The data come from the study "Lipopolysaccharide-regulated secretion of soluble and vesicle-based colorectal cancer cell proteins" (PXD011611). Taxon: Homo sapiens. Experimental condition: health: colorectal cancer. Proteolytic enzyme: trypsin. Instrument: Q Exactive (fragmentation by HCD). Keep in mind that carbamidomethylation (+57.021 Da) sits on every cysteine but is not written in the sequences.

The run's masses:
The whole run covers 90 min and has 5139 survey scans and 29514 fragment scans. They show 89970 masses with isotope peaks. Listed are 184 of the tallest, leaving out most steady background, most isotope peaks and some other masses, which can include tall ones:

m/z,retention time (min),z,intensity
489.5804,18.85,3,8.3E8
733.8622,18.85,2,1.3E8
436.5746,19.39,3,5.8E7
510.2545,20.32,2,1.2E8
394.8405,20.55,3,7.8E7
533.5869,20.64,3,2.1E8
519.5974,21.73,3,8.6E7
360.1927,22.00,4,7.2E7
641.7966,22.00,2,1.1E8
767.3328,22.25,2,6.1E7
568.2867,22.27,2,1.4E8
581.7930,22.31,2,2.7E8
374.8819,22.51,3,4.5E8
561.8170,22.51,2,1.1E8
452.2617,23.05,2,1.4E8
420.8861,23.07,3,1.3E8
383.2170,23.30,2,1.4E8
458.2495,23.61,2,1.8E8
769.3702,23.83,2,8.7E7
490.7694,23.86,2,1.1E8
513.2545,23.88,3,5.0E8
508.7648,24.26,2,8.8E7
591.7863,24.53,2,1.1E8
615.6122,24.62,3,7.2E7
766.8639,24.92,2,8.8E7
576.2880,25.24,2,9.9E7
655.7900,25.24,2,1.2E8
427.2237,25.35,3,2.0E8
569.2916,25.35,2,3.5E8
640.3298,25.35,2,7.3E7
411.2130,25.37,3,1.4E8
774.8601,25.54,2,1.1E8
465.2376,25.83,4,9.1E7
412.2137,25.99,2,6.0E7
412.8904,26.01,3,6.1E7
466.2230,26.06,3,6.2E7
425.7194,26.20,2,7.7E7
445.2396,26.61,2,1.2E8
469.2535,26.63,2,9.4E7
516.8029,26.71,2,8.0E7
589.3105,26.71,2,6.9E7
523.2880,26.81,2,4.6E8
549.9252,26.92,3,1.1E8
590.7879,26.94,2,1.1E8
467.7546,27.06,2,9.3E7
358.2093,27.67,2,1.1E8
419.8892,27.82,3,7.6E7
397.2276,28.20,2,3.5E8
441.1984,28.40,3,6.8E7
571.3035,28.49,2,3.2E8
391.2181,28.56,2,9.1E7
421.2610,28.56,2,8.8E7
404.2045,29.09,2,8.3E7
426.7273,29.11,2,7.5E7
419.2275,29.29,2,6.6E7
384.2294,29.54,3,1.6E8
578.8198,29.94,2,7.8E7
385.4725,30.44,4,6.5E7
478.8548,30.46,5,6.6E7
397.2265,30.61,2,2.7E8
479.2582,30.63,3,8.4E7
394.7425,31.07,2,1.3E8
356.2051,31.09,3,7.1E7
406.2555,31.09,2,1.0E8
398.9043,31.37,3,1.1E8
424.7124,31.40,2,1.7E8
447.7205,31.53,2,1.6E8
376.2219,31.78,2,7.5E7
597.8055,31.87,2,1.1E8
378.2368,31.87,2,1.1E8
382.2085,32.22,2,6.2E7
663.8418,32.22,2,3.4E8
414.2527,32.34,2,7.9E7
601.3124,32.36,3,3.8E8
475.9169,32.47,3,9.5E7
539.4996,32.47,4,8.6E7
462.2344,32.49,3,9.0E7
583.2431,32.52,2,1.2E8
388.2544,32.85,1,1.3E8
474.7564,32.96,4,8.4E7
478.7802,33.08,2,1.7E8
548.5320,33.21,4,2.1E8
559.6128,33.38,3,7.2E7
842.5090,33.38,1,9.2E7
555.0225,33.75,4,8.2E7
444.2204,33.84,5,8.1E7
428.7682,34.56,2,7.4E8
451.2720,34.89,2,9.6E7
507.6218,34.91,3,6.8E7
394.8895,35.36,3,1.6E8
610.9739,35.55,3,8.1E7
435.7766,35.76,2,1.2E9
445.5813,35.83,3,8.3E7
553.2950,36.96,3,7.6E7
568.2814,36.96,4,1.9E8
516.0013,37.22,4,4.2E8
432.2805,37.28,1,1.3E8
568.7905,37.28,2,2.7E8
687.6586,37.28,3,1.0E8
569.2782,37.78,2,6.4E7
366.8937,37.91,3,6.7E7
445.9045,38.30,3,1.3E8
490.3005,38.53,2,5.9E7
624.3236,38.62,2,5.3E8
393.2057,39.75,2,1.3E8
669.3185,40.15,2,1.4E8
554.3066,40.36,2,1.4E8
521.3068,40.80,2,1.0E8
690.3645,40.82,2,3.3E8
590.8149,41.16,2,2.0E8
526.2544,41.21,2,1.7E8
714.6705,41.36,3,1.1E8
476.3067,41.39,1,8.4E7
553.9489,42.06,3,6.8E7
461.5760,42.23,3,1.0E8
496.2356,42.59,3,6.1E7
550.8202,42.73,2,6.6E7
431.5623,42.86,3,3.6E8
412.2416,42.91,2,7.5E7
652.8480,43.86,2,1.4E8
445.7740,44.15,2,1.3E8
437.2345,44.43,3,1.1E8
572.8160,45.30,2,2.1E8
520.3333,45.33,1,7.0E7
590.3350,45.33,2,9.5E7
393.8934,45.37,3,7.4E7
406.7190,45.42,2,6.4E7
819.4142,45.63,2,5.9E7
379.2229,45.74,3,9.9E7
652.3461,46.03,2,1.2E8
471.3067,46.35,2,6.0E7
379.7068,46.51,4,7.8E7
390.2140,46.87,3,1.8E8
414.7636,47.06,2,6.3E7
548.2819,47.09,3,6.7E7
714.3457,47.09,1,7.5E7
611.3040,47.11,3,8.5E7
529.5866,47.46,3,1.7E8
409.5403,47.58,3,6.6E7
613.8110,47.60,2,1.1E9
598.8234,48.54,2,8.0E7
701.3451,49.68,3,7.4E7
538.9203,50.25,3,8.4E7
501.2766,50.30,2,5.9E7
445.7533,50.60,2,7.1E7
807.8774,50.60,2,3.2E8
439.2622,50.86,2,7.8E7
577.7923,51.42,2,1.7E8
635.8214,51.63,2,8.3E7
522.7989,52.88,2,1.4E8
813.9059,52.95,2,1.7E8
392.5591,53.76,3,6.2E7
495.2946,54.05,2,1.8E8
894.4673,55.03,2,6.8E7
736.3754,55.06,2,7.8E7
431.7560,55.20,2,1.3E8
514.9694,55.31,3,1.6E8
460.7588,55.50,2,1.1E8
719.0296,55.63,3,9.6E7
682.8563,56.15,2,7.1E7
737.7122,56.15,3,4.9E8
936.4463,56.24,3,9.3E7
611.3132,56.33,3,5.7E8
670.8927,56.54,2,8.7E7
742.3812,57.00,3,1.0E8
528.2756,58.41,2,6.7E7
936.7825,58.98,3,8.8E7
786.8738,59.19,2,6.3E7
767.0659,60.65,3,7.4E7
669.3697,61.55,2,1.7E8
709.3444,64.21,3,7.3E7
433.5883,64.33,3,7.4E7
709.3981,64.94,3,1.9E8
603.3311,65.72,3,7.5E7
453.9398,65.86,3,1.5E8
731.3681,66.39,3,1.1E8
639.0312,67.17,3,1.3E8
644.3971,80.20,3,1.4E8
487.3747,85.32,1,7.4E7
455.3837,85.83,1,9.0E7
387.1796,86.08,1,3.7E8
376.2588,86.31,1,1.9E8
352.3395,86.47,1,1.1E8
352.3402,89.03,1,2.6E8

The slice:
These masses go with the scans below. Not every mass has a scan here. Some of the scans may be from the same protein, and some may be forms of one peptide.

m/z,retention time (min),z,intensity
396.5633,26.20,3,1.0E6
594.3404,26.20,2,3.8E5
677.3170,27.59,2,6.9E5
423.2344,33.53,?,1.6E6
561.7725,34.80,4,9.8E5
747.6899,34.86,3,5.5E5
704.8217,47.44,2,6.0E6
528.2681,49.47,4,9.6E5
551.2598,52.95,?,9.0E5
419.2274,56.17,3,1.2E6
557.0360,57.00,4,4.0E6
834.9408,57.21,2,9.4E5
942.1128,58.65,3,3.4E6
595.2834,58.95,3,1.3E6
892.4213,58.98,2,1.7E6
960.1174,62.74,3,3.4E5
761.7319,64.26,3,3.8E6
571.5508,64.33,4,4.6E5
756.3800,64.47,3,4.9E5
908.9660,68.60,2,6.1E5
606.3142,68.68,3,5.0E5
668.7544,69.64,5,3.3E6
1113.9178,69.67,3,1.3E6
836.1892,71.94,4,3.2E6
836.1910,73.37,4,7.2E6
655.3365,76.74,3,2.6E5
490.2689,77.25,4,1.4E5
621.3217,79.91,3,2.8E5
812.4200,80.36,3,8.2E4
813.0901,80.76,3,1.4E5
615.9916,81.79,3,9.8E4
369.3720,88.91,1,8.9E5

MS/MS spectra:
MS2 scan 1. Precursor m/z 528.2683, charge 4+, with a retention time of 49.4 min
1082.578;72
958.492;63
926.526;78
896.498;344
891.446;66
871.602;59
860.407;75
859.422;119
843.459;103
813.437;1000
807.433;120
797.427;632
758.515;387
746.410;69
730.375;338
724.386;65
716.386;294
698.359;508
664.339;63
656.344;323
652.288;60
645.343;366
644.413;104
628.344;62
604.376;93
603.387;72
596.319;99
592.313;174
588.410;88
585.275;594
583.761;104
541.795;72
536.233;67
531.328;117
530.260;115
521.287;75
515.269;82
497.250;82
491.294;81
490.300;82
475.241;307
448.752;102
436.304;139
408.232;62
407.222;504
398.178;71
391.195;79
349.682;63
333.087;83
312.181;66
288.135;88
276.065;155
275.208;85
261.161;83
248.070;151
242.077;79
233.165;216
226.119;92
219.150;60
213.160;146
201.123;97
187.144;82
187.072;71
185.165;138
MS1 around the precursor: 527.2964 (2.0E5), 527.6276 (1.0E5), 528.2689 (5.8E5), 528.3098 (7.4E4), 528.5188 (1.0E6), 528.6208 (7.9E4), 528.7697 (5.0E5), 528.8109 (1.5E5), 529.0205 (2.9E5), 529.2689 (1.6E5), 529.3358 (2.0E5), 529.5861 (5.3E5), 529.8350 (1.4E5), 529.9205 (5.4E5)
Rank 1: IFM(ox)EKGDM(ox)VTLPAGIYHR
Assignment confidence: 0.90
Protein: Acireductone dioxygenase (ADI1, Q9BV57)
Marked peaks:
y7+ 813.437
y7++ 407.222
y5+ 645.343
y3+ 475.241
y6+ 716.386
a2+ 233.165
b10-H2O++ 583.761
internal PAG 226.119
b2+ 261.161
y8+ 926.526
y2+ 312.181
y11-H2O++ 628.344

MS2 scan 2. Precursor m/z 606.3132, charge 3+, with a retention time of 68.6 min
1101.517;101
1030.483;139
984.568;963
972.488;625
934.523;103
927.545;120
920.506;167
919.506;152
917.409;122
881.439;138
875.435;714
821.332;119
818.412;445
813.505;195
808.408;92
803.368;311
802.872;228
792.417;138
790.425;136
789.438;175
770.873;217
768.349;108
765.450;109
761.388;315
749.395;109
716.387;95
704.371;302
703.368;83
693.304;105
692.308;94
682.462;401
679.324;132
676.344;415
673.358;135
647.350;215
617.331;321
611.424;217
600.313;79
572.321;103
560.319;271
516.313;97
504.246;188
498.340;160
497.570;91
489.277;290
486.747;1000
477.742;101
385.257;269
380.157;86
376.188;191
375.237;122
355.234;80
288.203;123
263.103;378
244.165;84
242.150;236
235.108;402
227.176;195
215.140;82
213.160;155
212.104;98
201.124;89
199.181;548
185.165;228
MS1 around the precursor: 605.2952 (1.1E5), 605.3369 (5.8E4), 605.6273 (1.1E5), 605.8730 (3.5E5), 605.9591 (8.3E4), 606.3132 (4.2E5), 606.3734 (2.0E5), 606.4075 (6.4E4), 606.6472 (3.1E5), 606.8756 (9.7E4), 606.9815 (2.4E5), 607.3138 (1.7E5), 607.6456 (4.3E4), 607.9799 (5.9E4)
Rank 1: DFLQLVEPGGGGSANSLR
Assignment confidence: 0.99
Protein: Semaphorin-3B (SEMA3B, Q13214)
Marked peaks:
y11++ 486.747
y10+ 875.435
y11+ 972.488
y9+ 818.412
a2+ 235.108
b2+ 263.103
b5+ 617.331
y8+ 761.388
y7+ 704.371
y4+ 489.277
y5+ 560.319
internal LQ 242.150
internal LV-CO 185.165
y6+ 647.350
b3+ 376.188
b4+ 504.246
internal LV 213.160
y2+ 288.203
y3+ 375.237
y11-H2O++ 477.742
internal PGG 212.104
internal SL 201.124
internal LQL 355.234
prec-H2O+++ 600.313

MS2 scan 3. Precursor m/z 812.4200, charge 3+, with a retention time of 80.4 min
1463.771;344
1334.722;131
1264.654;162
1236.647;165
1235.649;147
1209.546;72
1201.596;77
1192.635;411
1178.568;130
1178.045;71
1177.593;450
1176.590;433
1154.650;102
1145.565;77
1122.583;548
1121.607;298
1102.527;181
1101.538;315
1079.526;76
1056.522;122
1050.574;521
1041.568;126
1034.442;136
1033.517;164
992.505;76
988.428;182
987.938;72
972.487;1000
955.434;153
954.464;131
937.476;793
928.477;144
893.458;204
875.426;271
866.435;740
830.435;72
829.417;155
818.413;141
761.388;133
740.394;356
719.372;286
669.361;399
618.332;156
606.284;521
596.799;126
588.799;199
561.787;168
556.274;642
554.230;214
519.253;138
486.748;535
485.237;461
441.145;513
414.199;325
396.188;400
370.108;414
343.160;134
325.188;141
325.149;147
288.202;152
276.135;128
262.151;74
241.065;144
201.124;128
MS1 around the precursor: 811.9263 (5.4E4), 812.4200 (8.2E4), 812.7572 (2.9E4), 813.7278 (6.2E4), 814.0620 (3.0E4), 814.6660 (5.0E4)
Compared with scan 2, this peptide measures about 618.32 Da heavier. Shared peaks include scan 2's y2+, y8+, y9+, y10+, y11+ and y11++. Shifted by that mass: that scan's b4+ to 1122.583 (b8+ here), b5+ to 1235.649 (b9+ here).
Rank 1: LWYRDFLQLVEPGGGGSANSLR
Assignment confidence: 0.90
Protein: Semaphorin-3B (SEMA3B, Q13214)
Marked peaks:
y11+ 972.487
b15++ 866.435
b8+ 1122.583
y11++ 486.748
b11+ 1463.771
y12+ 1101.538
y10+ 875.426
b8++ 561.787
b9+ isotope 1236.647
b9++ 618.332
b14-NH3++ 829.417
y2+ 288.202
b9+ 1235.649
y9+ 818.413
y8+ 761.388
b10+ 1334.722
y11-H2O+ 954.464

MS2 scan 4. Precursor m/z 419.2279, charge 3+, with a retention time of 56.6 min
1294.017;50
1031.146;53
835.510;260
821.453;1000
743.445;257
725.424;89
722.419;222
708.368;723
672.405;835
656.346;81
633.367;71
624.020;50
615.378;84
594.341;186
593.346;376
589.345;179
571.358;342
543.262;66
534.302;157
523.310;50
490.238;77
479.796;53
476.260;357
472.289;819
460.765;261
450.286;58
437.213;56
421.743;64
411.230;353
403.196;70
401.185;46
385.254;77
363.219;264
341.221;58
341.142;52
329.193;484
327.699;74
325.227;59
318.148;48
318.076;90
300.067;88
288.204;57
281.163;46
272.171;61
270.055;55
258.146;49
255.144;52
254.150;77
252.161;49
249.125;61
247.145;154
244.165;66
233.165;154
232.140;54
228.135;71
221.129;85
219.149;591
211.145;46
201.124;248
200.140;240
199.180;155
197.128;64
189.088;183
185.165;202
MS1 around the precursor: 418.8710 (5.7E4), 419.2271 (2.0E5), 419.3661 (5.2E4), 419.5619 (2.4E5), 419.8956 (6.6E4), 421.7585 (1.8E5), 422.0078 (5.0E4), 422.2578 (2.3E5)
Rank 1: STFVLDE(me)FKR
Assignment confidence: 0.90
Protein: Elongation factor 1-gamma (EEF1G, P26641)
Marked peaks:
y6+ 821.453
y5+ 708.368
y4+ 593.346
y6++ 411.230
y7++ 460.765
b2+ 189.088
y8++ 534.302
y3+ 450.286
b3-H2O+ 318.148

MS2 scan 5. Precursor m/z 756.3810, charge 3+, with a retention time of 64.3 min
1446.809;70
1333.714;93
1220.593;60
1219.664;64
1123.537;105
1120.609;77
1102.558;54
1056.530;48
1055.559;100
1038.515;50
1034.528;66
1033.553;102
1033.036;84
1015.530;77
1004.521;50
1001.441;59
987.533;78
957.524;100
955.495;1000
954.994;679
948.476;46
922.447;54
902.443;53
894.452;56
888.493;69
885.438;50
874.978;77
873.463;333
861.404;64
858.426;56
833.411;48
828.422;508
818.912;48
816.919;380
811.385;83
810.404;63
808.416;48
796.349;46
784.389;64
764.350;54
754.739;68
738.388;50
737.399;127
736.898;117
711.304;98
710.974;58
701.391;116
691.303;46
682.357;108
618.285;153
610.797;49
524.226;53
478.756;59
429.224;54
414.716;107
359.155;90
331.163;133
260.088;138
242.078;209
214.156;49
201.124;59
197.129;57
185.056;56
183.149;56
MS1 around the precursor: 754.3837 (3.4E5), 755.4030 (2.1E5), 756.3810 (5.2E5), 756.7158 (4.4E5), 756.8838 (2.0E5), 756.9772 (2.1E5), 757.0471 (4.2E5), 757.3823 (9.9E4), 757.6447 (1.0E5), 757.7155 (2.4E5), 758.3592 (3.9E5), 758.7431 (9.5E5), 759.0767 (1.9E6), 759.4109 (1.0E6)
Rank 1: DSGVYLCAAVEQGFTQPLRR
Assignment confidence: 0.90
Protein: Semaphorin-3B (SEMA3B, Q13214)
Marked peaks:
y16++ isotope 955.495
y16++ 954.994
y14++ 816.919
y15++ 873.463
b3-H2O+ 242.078
b3+ 260.088
a4+ 331.163
y13++ isotope 737.399
y13++ 736.898
y12++ 701.391
y8-NH3+ 957.524
b4+ 359.155
y18++ 1033.036
b2-H2O+ 185.056
y17++ 1004.521
y14-NH3++ 808.416

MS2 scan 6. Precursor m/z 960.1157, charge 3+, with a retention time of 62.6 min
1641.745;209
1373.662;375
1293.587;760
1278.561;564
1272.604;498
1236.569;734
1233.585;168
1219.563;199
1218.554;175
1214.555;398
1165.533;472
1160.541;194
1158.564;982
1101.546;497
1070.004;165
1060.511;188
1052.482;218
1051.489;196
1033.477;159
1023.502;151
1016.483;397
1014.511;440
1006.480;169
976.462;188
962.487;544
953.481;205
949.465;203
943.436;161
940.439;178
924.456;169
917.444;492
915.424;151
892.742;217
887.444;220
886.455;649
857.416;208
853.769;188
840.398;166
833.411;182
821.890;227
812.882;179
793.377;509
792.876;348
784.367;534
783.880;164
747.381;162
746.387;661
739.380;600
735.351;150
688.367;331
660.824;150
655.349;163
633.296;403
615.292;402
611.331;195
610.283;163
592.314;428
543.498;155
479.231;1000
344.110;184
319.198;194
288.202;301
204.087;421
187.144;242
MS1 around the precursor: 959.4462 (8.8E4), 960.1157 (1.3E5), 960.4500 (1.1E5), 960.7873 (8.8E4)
Rank 1: unknown

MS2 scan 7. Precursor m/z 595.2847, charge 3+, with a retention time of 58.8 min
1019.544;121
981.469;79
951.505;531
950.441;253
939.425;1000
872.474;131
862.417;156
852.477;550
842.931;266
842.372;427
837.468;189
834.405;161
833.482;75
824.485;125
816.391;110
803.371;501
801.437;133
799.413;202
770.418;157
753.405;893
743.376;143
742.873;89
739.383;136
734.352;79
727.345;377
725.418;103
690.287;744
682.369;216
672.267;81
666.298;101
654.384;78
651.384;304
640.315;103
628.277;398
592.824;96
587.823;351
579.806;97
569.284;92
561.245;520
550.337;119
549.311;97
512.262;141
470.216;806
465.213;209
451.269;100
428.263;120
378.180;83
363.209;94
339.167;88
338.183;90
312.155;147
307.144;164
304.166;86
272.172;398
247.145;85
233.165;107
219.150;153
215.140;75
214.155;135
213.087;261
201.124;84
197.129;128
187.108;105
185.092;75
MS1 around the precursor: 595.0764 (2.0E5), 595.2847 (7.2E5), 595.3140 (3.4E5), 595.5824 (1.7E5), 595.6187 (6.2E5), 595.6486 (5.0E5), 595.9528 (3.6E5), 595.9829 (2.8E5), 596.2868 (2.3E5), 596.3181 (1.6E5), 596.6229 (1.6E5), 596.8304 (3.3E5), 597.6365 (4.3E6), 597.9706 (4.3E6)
Rank 1: VFGVEGSSAFLECEPR
Assignment confidence: 0.90
Protein: Semaphorin-3B (SEMA3B, Q13214)
Marked peaks:
y5+ 690.287
y4+ 561.245
y6+ 803.371
y2+ 272.172
y7+ 950.441
b9+ 834.405
a2+ 219.150
b9-H2O+ 816.391
b3+ 304.166
b2+ 247.145
b10+ 981.469

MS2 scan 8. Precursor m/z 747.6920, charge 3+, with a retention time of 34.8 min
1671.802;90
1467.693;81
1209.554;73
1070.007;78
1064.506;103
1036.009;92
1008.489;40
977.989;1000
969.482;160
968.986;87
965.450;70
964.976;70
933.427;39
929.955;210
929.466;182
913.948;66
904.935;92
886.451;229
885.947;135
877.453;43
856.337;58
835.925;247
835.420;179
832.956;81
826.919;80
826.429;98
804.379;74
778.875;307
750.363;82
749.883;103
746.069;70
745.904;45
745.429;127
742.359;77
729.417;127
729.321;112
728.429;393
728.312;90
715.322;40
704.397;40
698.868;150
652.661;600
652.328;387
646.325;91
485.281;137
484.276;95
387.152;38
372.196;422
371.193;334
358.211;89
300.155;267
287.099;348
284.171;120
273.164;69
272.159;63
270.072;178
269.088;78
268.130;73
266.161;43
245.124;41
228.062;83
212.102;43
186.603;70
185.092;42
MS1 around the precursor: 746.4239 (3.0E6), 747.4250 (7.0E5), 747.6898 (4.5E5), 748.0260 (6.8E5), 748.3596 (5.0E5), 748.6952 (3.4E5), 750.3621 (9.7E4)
Rank 1: NGDPSTLCSGDSSRPALLEHK
Assignment confidence: 0.90
Protein: Semaphorin-3B (SEMA3B, Q13214)
Marked peaks:
y18++ 977.989
y18+++ isotope 652.661
y18+++ 652.328
b3+ 287.099
y14++ 778.875
y15++ isotope 835.925
y16++ isotope 886.451
y17++ 929.466
y15++ 835.420
b3-NH3+ 270.072
y18-NH3++ 969.482
y13++ 698.868
y16++ 885.947
y2+ 284.171
y15-H2O++ 826.429
y18-H2O++ 968.986
y15-NH3++ 826.919
b3-H2O+ 269.088
y2-H2O+ 266.161

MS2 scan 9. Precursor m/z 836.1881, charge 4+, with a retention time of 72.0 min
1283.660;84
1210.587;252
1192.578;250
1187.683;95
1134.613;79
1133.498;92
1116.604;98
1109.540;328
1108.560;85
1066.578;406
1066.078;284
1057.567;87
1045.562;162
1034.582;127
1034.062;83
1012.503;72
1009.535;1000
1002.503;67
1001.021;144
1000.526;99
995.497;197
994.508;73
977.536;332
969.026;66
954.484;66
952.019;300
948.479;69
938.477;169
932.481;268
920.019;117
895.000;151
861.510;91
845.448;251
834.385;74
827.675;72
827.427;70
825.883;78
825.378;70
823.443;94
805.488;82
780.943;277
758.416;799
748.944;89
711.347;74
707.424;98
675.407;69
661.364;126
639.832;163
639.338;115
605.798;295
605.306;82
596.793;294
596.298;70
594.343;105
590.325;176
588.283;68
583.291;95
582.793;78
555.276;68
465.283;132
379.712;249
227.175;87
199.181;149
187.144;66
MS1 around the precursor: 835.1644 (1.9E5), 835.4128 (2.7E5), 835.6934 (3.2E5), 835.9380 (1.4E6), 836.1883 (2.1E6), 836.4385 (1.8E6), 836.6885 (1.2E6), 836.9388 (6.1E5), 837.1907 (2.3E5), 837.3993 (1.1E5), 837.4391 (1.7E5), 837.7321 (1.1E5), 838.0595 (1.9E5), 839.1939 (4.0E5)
Rank 1: none found

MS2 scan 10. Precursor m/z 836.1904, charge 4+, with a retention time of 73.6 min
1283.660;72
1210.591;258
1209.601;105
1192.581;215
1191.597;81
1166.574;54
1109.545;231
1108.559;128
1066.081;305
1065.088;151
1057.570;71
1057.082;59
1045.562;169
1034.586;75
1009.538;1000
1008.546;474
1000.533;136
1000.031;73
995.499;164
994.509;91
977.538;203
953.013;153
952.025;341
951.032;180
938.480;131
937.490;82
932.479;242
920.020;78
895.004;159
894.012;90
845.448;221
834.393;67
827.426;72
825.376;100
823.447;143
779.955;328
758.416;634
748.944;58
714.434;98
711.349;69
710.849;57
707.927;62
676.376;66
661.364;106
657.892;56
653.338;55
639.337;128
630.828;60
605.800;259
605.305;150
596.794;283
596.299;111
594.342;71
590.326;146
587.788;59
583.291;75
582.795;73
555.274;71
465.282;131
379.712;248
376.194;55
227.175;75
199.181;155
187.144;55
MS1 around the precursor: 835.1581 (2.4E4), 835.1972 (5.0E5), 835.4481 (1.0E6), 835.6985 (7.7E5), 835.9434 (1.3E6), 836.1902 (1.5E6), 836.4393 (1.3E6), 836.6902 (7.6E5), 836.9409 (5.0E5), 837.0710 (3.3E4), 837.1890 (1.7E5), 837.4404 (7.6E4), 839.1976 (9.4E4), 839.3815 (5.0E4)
Rank 1: IITHPNFNGNTLDNDIM(diox)LIKLSSPATLNSR
Assignment confidence: 0.80
Other candidates: none of these (0.20)
Protein: Trypsin (P00761, Sus scrofa), a common contaminant, if the peptide is right
Marked peaks:
y7+ 758.416
b11-NH3++ 596.794
y7++ 379.712
y9+ 932.479
y8+ 845.448
b11-NH3+ 1192.581
y10+ 1045.562
a2+ 199.181
y17++ 953.013
b11++ 605.305
y5+ 590.326
b7+ 823.447
b4+ 465.282
b10+ 1108.559
b11-H2O++ 596.299
y6+ 661.364
b11+ 1209.601
b15-NH3++ 825.376
b9+ 994.509
b8+ 937.490
b11-H2O+ 1191.597
b2+ 227.175
b23-H2O++ 1283.660
b13-NH3++ isotope 711.349
b6+ 676.376
b13-NH3++ 710.849
y3+ 376.194
b12-NH3++ 653.338

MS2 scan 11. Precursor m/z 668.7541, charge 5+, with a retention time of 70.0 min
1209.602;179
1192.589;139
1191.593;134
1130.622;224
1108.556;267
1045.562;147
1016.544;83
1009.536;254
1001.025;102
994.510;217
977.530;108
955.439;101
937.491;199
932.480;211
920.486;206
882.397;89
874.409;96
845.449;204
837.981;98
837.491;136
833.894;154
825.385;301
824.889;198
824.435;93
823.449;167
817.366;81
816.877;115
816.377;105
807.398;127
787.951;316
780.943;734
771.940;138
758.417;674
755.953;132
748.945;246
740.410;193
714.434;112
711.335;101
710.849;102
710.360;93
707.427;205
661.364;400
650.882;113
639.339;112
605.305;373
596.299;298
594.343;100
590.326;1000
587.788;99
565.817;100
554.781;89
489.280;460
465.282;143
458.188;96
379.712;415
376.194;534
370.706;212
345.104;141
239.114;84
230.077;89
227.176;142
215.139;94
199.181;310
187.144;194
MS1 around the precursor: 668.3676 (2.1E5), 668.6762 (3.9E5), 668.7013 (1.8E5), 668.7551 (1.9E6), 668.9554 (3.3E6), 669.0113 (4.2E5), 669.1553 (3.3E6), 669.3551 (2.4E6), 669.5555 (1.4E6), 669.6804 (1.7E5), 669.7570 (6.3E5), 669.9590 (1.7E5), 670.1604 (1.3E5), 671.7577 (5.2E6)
Rank 1: IITHPNFNGNTLDNDIM(ox)LIK(me)LSSPATLNSR
Assignment confidence: 0.90
Protein: Trypsin (P00761, Sus scrofa), a common contaminant
Marked peaks:
y5+ 590.326
y14++ 780.943
y7+ 758.417
y3+ 376.194
y4+ 489.280
y7++ 379.712
y6+ 661.364
b11++ 605.305
a2+ 199.181
b15-NH3++ 825.385
b11-H2O++ 596.299
b10+ 1108.556
y18++ 1009.536
y14-CH4SO++ 748.945
b9+ 994.510
y7-H2O++ 370.706
y9+ 932.480
y13++ 707.427
y8+ 845.449
b8+ 937.491
b15-H2O++ 824.889
internal IT-CO 187.144
y7-H2O+ 740.410
b11+ 1209.602
b7+ 823.449
b15++ 833.894
y10+ 1045.562
b4+ 465.282
b2+ 227.176
internal DND 345.104
b11-H2O+ isotope 1192.589
y14-H2O++ 771.940
y15++ 837.491
b11-H2O+ 1191.593
y12++ 650.882
y18-CH4SO++ 977.530
b13-NH3++ 710.849
y18-NH3++ 1001.025
b17-NH3++ 955.439
y11++ 594.343
internal LDND 458.188
internal IT 215.139
b13-H2O++ 710.360
internal DN 230.077
b10++ 554.781
internal TH 239.114

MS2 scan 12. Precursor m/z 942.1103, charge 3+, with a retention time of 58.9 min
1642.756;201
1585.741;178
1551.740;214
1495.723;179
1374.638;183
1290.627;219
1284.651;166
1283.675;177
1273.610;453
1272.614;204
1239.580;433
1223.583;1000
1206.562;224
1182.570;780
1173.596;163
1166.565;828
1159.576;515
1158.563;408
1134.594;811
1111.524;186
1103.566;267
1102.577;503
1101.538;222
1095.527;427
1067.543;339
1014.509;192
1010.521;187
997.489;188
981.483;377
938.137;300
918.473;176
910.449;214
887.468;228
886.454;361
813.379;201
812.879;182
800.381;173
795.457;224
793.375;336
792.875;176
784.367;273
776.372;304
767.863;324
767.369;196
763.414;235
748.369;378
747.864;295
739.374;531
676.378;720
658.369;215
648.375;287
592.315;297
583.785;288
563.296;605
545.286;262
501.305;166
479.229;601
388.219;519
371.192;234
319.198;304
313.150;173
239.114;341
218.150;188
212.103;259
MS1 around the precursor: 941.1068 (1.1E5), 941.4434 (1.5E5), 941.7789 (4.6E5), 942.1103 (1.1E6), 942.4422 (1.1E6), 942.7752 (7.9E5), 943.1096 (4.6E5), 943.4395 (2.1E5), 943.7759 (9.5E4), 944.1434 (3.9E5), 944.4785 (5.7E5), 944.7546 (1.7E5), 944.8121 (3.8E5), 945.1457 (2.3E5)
Rank 1: QSGSFRYLQGM(ox)LEAGEGGDWPGPGGPR picked at isotope +2
Assignment confidence: 0.50
Other candidates: none of these (0.50)
Protein: PDZ and LIM domain protein 4 (PDLIM4, P50479), if the peptide is right
Marked peaks:
y23-NH3++ 1223.583
y22++ 1158.563
b13-H2O++ 748.369
b9+ 1067.543
y16-NH3++ 767.863
y16++ 776.372
b14-NH3++ 784.367
y16+ 1551.740
b15-NH3++ isotope 813.379
y16-H2O++ 767.369
b15-NH3++ 812.879
b13-H2O+ 1495.723

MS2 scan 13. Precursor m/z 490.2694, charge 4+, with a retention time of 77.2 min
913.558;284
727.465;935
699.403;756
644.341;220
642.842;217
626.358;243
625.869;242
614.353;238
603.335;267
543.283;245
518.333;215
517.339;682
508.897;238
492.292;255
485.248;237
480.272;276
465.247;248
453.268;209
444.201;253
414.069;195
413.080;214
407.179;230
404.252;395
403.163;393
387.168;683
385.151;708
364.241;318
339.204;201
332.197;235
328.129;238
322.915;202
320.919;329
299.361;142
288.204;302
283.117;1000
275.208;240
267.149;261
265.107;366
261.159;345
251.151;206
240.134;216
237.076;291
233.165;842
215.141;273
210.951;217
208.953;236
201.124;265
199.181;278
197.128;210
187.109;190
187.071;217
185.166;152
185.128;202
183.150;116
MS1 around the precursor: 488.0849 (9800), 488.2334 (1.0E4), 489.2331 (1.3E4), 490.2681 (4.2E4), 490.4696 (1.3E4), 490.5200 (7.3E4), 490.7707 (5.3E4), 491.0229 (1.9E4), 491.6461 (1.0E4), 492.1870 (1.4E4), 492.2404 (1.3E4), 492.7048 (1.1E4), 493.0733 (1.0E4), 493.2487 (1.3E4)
Rank 1: GNEFLFSHLWPLIEKK
Assignment confidence: 0.90
Protein: Isoamyl acetate-hydrolyzing esterase 1 homolog (IAH1, Q2TAA2)
Marked peaks:
y6+ 727.465
y11++ 699.403
y4+ 517.339
y3+ 404.252
y6++ 364.241
y7+ 913.558
y10++ 625.869
y2+ 275.208

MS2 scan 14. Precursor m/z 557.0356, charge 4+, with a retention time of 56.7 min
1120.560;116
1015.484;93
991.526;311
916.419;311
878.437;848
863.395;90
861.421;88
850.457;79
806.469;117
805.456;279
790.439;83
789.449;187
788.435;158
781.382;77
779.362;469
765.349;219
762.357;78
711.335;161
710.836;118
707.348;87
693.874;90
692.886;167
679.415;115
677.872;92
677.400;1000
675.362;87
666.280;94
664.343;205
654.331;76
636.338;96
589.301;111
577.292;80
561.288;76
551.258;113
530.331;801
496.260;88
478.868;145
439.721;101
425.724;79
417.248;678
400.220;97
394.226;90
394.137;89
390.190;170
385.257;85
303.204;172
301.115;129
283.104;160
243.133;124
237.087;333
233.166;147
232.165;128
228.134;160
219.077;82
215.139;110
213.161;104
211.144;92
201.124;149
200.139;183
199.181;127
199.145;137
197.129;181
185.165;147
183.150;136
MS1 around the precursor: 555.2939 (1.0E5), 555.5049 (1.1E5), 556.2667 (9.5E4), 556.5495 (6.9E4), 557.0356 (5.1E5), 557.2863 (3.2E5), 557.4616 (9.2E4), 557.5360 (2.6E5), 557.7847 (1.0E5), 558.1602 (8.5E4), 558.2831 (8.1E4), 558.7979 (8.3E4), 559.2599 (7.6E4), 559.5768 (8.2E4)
Rank 1: no peptide assigned

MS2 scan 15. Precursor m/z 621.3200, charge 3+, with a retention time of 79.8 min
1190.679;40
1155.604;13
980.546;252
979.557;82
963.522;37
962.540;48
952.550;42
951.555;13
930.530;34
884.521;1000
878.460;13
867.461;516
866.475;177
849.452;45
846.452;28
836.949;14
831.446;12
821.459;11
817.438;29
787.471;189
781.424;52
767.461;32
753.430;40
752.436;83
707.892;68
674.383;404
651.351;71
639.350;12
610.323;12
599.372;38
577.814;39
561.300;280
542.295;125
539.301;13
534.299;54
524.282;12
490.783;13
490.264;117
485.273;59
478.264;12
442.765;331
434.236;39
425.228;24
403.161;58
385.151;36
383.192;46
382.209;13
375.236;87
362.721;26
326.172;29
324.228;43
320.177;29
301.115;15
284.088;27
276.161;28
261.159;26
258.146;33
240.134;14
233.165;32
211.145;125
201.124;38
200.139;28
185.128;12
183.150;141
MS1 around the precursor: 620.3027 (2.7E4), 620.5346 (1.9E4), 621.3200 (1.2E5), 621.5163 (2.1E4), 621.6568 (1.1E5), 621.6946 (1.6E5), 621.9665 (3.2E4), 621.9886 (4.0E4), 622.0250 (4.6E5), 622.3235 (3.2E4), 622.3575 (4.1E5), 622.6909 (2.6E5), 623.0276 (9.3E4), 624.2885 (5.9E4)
Rank 1: GNEFLFSHLW(diox)PLIEK
Assignment confidence: 0.40
Other candidates: none of these (0.60)
Protein: Isoamyl acetate-hydrolyzing esterase 1 homolog (IAH1, Q2TAA2), if the peptide is right
Marked peaks:
y10++ 651.351
y11++ 707.892
y8++ 534.299
y12++ 781.424
y9++ 577.814
y5+ 599.372
y7+ 930.530
y2-H2O+ 258.146
b3-NH3+ 284.088
b3+ 301.115
y13-H2O++ 836.949

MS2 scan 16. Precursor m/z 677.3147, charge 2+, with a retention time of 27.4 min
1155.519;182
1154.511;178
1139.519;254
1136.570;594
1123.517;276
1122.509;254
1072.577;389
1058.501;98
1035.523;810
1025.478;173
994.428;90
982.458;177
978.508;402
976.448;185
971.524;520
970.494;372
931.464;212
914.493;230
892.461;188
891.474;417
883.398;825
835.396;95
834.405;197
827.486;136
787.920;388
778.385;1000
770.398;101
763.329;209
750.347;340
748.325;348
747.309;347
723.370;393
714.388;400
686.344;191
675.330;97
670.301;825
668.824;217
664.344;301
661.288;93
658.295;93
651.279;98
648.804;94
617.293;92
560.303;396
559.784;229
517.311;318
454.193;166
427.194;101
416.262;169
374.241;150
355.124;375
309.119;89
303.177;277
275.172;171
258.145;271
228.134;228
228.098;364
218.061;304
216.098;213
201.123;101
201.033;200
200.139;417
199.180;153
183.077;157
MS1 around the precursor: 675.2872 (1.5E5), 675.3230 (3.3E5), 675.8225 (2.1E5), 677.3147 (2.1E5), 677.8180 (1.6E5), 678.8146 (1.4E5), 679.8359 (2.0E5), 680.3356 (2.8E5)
Rank 1: GCTGSLNM(ox)TLQR
Assignment confidence: 0.99
Protein: PDZ and LIM domain protein 5 (PDLIM5, Q96HC4)
Marked peaks:
y6+ 778.385
y9+ 1035.523
y10+ 1136.570
y9-CH4SO+ 971.524
y7+ 891.474
y8+ 978.508
y6-CH4SO+ 714.388
y10-CH4SO+ 1072.577
y4+ 517.311
b2+ 218.061
y5+ 664.344
y2+ 303.177
internal GSL 258.145
y10-H2O++ 559.784
y3+ 416.262
y11++ 648.804
Apparently also in the isolation window: EAGDVCYADVQK/2 at m/z 677.80, with y2+ 275.172, y3+ 374.241, y5+ 560.303, y6+ 723.370, y7+ 883.398, y10+ 1154.511

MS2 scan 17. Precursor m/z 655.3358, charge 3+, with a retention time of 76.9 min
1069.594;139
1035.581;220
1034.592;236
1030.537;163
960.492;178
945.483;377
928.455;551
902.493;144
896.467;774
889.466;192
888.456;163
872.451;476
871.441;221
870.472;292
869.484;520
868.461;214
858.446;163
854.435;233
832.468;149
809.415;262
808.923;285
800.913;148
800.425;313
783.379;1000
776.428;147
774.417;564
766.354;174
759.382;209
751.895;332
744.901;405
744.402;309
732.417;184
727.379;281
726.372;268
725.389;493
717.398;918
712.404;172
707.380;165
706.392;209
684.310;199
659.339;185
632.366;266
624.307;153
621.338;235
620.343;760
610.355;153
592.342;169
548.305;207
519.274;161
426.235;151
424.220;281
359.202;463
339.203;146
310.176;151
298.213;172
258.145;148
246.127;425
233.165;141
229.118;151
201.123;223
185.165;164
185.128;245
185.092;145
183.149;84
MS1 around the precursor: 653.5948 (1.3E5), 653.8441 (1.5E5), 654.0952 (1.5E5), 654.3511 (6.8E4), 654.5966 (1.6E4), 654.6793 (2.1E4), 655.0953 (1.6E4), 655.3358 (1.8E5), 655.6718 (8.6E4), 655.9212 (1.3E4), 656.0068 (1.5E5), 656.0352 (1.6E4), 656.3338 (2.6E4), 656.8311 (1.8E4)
Rank 1: unidentified

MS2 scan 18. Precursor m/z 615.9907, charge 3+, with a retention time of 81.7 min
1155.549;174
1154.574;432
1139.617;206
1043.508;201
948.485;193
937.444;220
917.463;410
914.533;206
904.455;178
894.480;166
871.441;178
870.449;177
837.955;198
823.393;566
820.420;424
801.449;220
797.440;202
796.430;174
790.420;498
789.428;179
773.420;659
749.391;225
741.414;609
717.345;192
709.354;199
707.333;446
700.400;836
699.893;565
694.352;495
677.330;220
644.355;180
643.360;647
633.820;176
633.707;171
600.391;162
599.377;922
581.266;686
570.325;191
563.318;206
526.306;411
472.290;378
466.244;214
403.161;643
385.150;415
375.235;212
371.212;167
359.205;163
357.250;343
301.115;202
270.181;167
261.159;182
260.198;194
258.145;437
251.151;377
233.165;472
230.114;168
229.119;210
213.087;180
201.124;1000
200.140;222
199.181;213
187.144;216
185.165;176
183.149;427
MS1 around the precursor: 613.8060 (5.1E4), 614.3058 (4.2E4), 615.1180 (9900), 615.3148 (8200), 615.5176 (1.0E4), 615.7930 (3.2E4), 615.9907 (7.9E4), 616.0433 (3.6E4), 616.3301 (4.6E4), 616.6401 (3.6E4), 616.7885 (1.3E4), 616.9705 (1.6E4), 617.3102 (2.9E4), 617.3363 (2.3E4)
Rank 1: GNEFLFSHLW(ox)PLIEK
Assignment confidence: 0.90
Protein: Isoamyl acetate-hydrolyzing esterase 1 homolog (IAH1, Q2TAA2)
Marked peaks:
y5+ 599.377
y11++ isotope 700.400
y12++ 773.420
y10++ 643.360
y11++ 699.893
y2-H2O+ 258.145
y8++ 526.306
y6+ 801.449
y7+ 914.533
b3+ 301.115
y13++ 837.955

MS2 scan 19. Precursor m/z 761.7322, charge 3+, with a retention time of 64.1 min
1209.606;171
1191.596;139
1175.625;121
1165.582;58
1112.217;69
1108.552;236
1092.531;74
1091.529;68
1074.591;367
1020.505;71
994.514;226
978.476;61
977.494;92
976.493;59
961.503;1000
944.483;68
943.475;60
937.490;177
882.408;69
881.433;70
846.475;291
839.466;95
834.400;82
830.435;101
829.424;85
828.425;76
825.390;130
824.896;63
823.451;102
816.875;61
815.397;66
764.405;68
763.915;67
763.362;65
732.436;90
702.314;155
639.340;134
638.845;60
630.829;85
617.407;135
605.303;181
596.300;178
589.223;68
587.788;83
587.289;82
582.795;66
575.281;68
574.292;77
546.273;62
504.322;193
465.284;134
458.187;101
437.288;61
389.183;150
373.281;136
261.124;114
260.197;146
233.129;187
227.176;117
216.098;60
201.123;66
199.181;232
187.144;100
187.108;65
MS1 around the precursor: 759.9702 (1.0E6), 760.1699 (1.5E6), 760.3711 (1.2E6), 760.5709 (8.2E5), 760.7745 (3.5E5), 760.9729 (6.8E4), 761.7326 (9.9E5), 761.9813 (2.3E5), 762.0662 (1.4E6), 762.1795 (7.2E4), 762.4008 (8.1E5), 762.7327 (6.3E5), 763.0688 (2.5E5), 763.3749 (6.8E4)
Relative to scan 11, the neutral mass is about 1056.56 Da lighter. Recurring here: scan 11's b2+, b4+, b7+, b8+, b9+, b10+, b11+ and b11++.
Rank 1: IITHPNFNGNTLDNDIMLIK
Assignment confidence: 0.99
Protein: Trypsin (P00761, Sus scrofa), a common contaminant
Marked peaks:
y8+ 961.503
y9+ 1074.591
y7+ 846.475
b10+ 1108.552
a2+ 199.181
b9+ 994.514
y4+ 504.322
b11++ 605.303
b11-H2O++ 596.300
b8+ 937.490
b11+ 1209.606
y2+ 260.197
b11-H2O+ 1191.596
y3+ 373.281
y5+ 617.407
b4+ 465.284
b15-NH3++ 825.390
y10+ 1175.625
b2+ 227.176
b7+ 823.451
internal LDND 458.187
y3++ 187.144
b9-NH3+ 977.494
y6+ 732.436
b10-NH3+ isotope 1092.531
y18-NH3++ 1020.505
b16-H2O++ 881.433
y8-NH3+ 944.483
b10-NH3+ 1091.529
b15-H2O++ 824.896
b10-NH3++ 546.273
y17++ 978.476
a4+ 437.288
internal NT 216.098
b9-H2O+ 976.493

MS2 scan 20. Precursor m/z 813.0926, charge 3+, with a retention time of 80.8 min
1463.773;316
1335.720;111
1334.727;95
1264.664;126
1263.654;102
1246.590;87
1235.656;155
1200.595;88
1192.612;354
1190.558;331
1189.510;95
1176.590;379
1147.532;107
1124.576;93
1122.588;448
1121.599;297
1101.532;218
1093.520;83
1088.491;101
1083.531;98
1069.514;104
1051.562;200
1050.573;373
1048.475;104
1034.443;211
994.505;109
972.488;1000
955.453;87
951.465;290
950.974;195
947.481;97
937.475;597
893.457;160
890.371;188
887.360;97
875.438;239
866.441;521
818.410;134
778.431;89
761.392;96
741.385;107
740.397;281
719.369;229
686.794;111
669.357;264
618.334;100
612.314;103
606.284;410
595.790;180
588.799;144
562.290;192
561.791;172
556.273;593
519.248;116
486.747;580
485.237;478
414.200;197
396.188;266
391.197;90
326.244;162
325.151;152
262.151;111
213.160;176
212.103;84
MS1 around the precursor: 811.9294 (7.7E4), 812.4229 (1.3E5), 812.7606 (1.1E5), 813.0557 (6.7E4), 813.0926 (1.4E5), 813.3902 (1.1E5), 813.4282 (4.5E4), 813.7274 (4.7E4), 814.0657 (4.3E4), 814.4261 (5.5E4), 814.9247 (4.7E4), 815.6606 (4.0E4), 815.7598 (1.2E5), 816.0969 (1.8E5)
Rank 1: LWYRDFLQLVEPGGGGSANSLR picked at isotope +2
Assignment confidence: 0.90
Protein: Semaphorin-3B (SEMA3B, Q13214)
Marked peaks:
y11+ 972.488
y11++ 486.747
b15++ 866.441
b8+ 1122.588
b11+ 1463.773
y10+ 875.438
y12+ 1101.532
b8++ isotope 562.290
b8++ 561.791
b9+ 1235.656
y9+ 818.410
b10+ isotope 1335.720
b7+ 994.505
b9++ 618.334
y12-H2O+ 1083.531
y8+ 761.392
b10+ 1334.727
y13+ 1200.595
y11-NH3+ 955.453
internal PGG 212.103

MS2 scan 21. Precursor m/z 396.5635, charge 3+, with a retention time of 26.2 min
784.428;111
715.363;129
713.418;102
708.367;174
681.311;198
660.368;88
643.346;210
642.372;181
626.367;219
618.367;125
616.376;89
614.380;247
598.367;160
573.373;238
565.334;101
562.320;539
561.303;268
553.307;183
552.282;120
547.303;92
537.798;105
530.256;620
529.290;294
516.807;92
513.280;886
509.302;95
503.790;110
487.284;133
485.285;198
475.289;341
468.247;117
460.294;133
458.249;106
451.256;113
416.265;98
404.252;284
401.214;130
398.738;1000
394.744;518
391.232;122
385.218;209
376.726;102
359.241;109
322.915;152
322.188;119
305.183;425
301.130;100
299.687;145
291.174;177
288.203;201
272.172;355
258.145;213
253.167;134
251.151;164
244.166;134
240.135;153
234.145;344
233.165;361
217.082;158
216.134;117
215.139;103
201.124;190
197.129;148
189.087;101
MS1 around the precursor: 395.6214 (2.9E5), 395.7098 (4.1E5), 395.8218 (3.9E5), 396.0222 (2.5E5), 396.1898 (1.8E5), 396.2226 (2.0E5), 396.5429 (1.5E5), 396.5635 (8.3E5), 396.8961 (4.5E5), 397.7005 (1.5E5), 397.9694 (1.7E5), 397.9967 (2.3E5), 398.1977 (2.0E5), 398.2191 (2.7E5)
Rank 1: IRDQLSAVASK
Assignment confidence: 0.99
Protein: COMM domain-containing protein 9 (COMMD9, Q9P000)
Marked peaks:
b4+ 513.280
y6+ 562.320
y3+ 305.183
y2+ 234.145
y5+ 475.289
y10-NH3++ 529.290
y4+ 404.252
b5+ 626.367
internal SAV 258.145
b3+ 385.218
a4+ 485.285
a5+ 598.367
internal SAV-H2O 240.135
b2-NH3+ 253.167
y2-H2O+ 216.134
b7+ 784.428
y10++ 537.798

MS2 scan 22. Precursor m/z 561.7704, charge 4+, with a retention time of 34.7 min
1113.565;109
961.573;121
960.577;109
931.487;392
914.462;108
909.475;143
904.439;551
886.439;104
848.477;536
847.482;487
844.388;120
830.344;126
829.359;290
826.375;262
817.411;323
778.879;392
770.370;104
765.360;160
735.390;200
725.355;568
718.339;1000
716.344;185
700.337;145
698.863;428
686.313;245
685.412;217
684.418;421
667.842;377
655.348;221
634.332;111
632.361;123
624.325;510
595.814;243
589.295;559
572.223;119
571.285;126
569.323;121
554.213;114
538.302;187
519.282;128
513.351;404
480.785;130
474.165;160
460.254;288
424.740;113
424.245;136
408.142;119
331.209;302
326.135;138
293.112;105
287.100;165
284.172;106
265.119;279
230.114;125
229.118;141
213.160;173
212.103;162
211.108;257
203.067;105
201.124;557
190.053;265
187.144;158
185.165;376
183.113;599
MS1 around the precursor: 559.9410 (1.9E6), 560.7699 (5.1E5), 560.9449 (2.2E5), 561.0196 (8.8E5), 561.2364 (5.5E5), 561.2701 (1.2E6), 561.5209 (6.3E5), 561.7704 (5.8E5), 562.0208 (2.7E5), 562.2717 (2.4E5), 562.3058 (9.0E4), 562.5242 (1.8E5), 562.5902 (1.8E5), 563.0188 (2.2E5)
Rank 1: NGDPSTLCSGDSSRPALLEHK picked at isotope +3
Assignment confidence: 0.80
Other candidates: N(deam)GDPSTLCSGDSSRPALLEHK picked at isotope +2 (0.10)
Protein: Semaphorin-3B (SEMA3B, Q13214)
Marked peaks, assuming the first:
y13++ 698.863
y14++ 778.879
y12++ 655.348
b3+ 287.100
y10++ 569.323
y2+ 284.172
y14-NH3++ 770.370

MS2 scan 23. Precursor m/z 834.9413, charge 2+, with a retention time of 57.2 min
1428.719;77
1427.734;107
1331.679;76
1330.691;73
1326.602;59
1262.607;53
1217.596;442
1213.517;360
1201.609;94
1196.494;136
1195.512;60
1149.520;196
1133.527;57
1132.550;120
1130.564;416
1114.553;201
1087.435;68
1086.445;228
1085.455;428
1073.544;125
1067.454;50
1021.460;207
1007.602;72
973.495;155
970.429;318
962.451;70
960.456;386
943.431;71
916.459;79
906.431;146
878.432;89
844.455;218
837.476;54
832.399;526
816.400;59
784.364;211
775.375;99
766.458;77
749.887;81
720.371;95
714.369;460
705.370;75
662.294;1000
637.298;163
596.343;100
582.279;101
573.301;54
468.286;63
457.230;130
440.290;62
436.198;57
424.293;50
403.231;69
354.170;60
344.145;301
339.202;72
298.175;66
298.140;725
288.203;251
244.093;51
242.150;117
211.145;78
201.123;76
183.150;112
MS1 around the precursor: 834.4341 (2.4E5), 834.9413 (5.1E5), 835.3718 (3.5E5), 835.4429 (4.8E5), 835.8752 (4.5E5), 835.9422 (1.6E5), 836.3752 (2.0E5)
Rank 1: LGAPLSGLQGLPECTR
Assignment confidence: 0.99
Protein: PDZ and LIM domain protein 4 (PDLIM4, P50479)
Marked peaks:
y5+ 662.294
y7+ 832.399
y13++ 714.369
y11+ 1217.596
y10+ 1130.564
y8+ 960.456
y9+ 1073.544
b3+ 242.150
internal PL-CO 183.150
y13+ 1427.734
b7+ 596.343
y6+ 775.375
y14++ 749.887
internal PL 211.145
internal LS 201.123
y13-H2O++ 705.370
y12+ 1330.691
b4+ 339.202
y8-NH3+ 943.431
internal PLS 298.175
internal PLSGL 468.286
y3+ 436.198
b9+ 837.476

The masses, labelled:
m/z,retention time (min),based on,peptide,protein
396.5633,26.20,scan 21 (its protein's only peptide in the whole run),IRDQLSAVASK,COMMD9 (rests on one peptide)
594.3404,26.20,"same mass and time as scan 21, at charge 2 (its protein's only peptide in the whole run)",IRDQLSAVASK,COMMD9 (rests on one peptide)
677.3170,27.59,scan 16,GCTGSLNM(ox)TLQR,PDLIM5
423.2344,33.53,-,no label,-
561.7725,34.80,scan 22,NGDPSTLCSGDSSRPALLEHK picked at isotope +3 (uncertain),SEMA3B
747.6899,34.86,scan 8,NGDPSTLCSGDSSRPALLEHK,SEMA3B
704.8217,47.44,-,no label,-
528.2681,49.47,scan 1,IFM(ox)EKGDM(ox)VTLPAGIYHR,ADI1
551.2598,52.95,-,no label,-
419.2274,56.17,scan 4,STFVLDE(me)FKR,EEF1G
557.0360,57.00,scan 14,no label,-
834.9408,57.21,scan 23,LGAPLSGLQGLPECTR,PDLIM4
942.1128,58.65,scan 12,QSGSFRYLQGM(ox)LEAGEGGDWPGPGGPR picked at isotope +2 (only a guess),"PDLIM4, if the peptide is right"
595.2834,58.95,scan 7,VFGVEGSSAFLECEPR,SEMA3B
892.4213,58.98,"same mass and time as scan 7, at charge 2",VFGVEGSSAFLECEPR,SEMA3B
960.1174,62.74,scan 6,no label,-
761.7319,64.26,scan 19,IITHPNFNGNTLDNDIMLIK,"Trypsin (P00761) of Sus scrofa, a contaminant"
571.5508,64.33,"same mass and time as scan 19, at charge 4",IITHPNFNGNTLDNDIMLIK,"Trypsin (P00761) of Sus scrofa, a contaminant"
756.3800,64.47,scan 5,DSGVYLCAAVEQGFTQPLRR,SEMA3B
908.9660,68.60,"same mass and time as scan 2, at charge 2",DFLQLVEPGGGGSANSLR,SEMA3B
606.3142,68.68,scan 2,DFLQLVEPGGGGSANSLR,SEMA3B
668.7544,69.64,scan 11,IITHPNFNGNTLDNDIM(ox)LIK(me)LSSPATLNSR,"Trypsin (P00761) of Sus scrofa, a contaminant"
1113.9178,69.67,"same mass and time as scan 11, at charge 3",IITHPNFNGNTLDNDIM(ox)LIK(me)LSSPATLNSR,"Trypsin (P00761) of Sus scrofa, a contaminant"
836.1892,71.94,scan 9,no label,-
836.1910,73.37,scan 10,IITHPNFNGNTLDNDIM(diox)LIKLSSPATLNSR (uncertain),"Trypsin (P00761) of Sus scrofa, a contaminant, if the peptide is right"
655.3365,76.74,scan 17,no label,-
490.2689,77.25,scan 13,GNEFLFSHLWPLIEKK,IAH1
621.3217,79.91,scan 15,GNEFLFSHLW(diox)PLIEK (only a guess),"IAH1, if the peptide is right"
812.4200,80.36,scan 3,LWYRDFLQLVEPGGGGSANSLR,SEMA3B
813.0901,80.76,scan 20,LWYRDFLQLVEPGGGGSANSLR picked at isotope +2,SEMA3B
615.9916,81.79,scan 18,GNEFLFSHLW(ox)PLIEK,IAH1
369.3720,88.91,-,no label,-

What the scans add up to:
- Scans 2, 3, 5, 7, 8, 20 and 22: 5 peptides of Semaphorin-3B (SEMA3B, Q13214). These scans cover residues 559-595, 638-657 and 687-708 of its 749 residues.
- Scans 11 and 19: 2 peptides of Trypsin (P00761, Sus scrofa), a common contaminant. These scans cover residues 78-107 of its 231 residues. Scan 10 may belong here too.
- Scans 13 and 18: 2 peptides of Isoamyl acetate-hydrolyzing esterase 1 homolog (IAH1, Q2TAA2). These scans cover residues 204-219 of its 248 residues. Scan 15 may belong here too.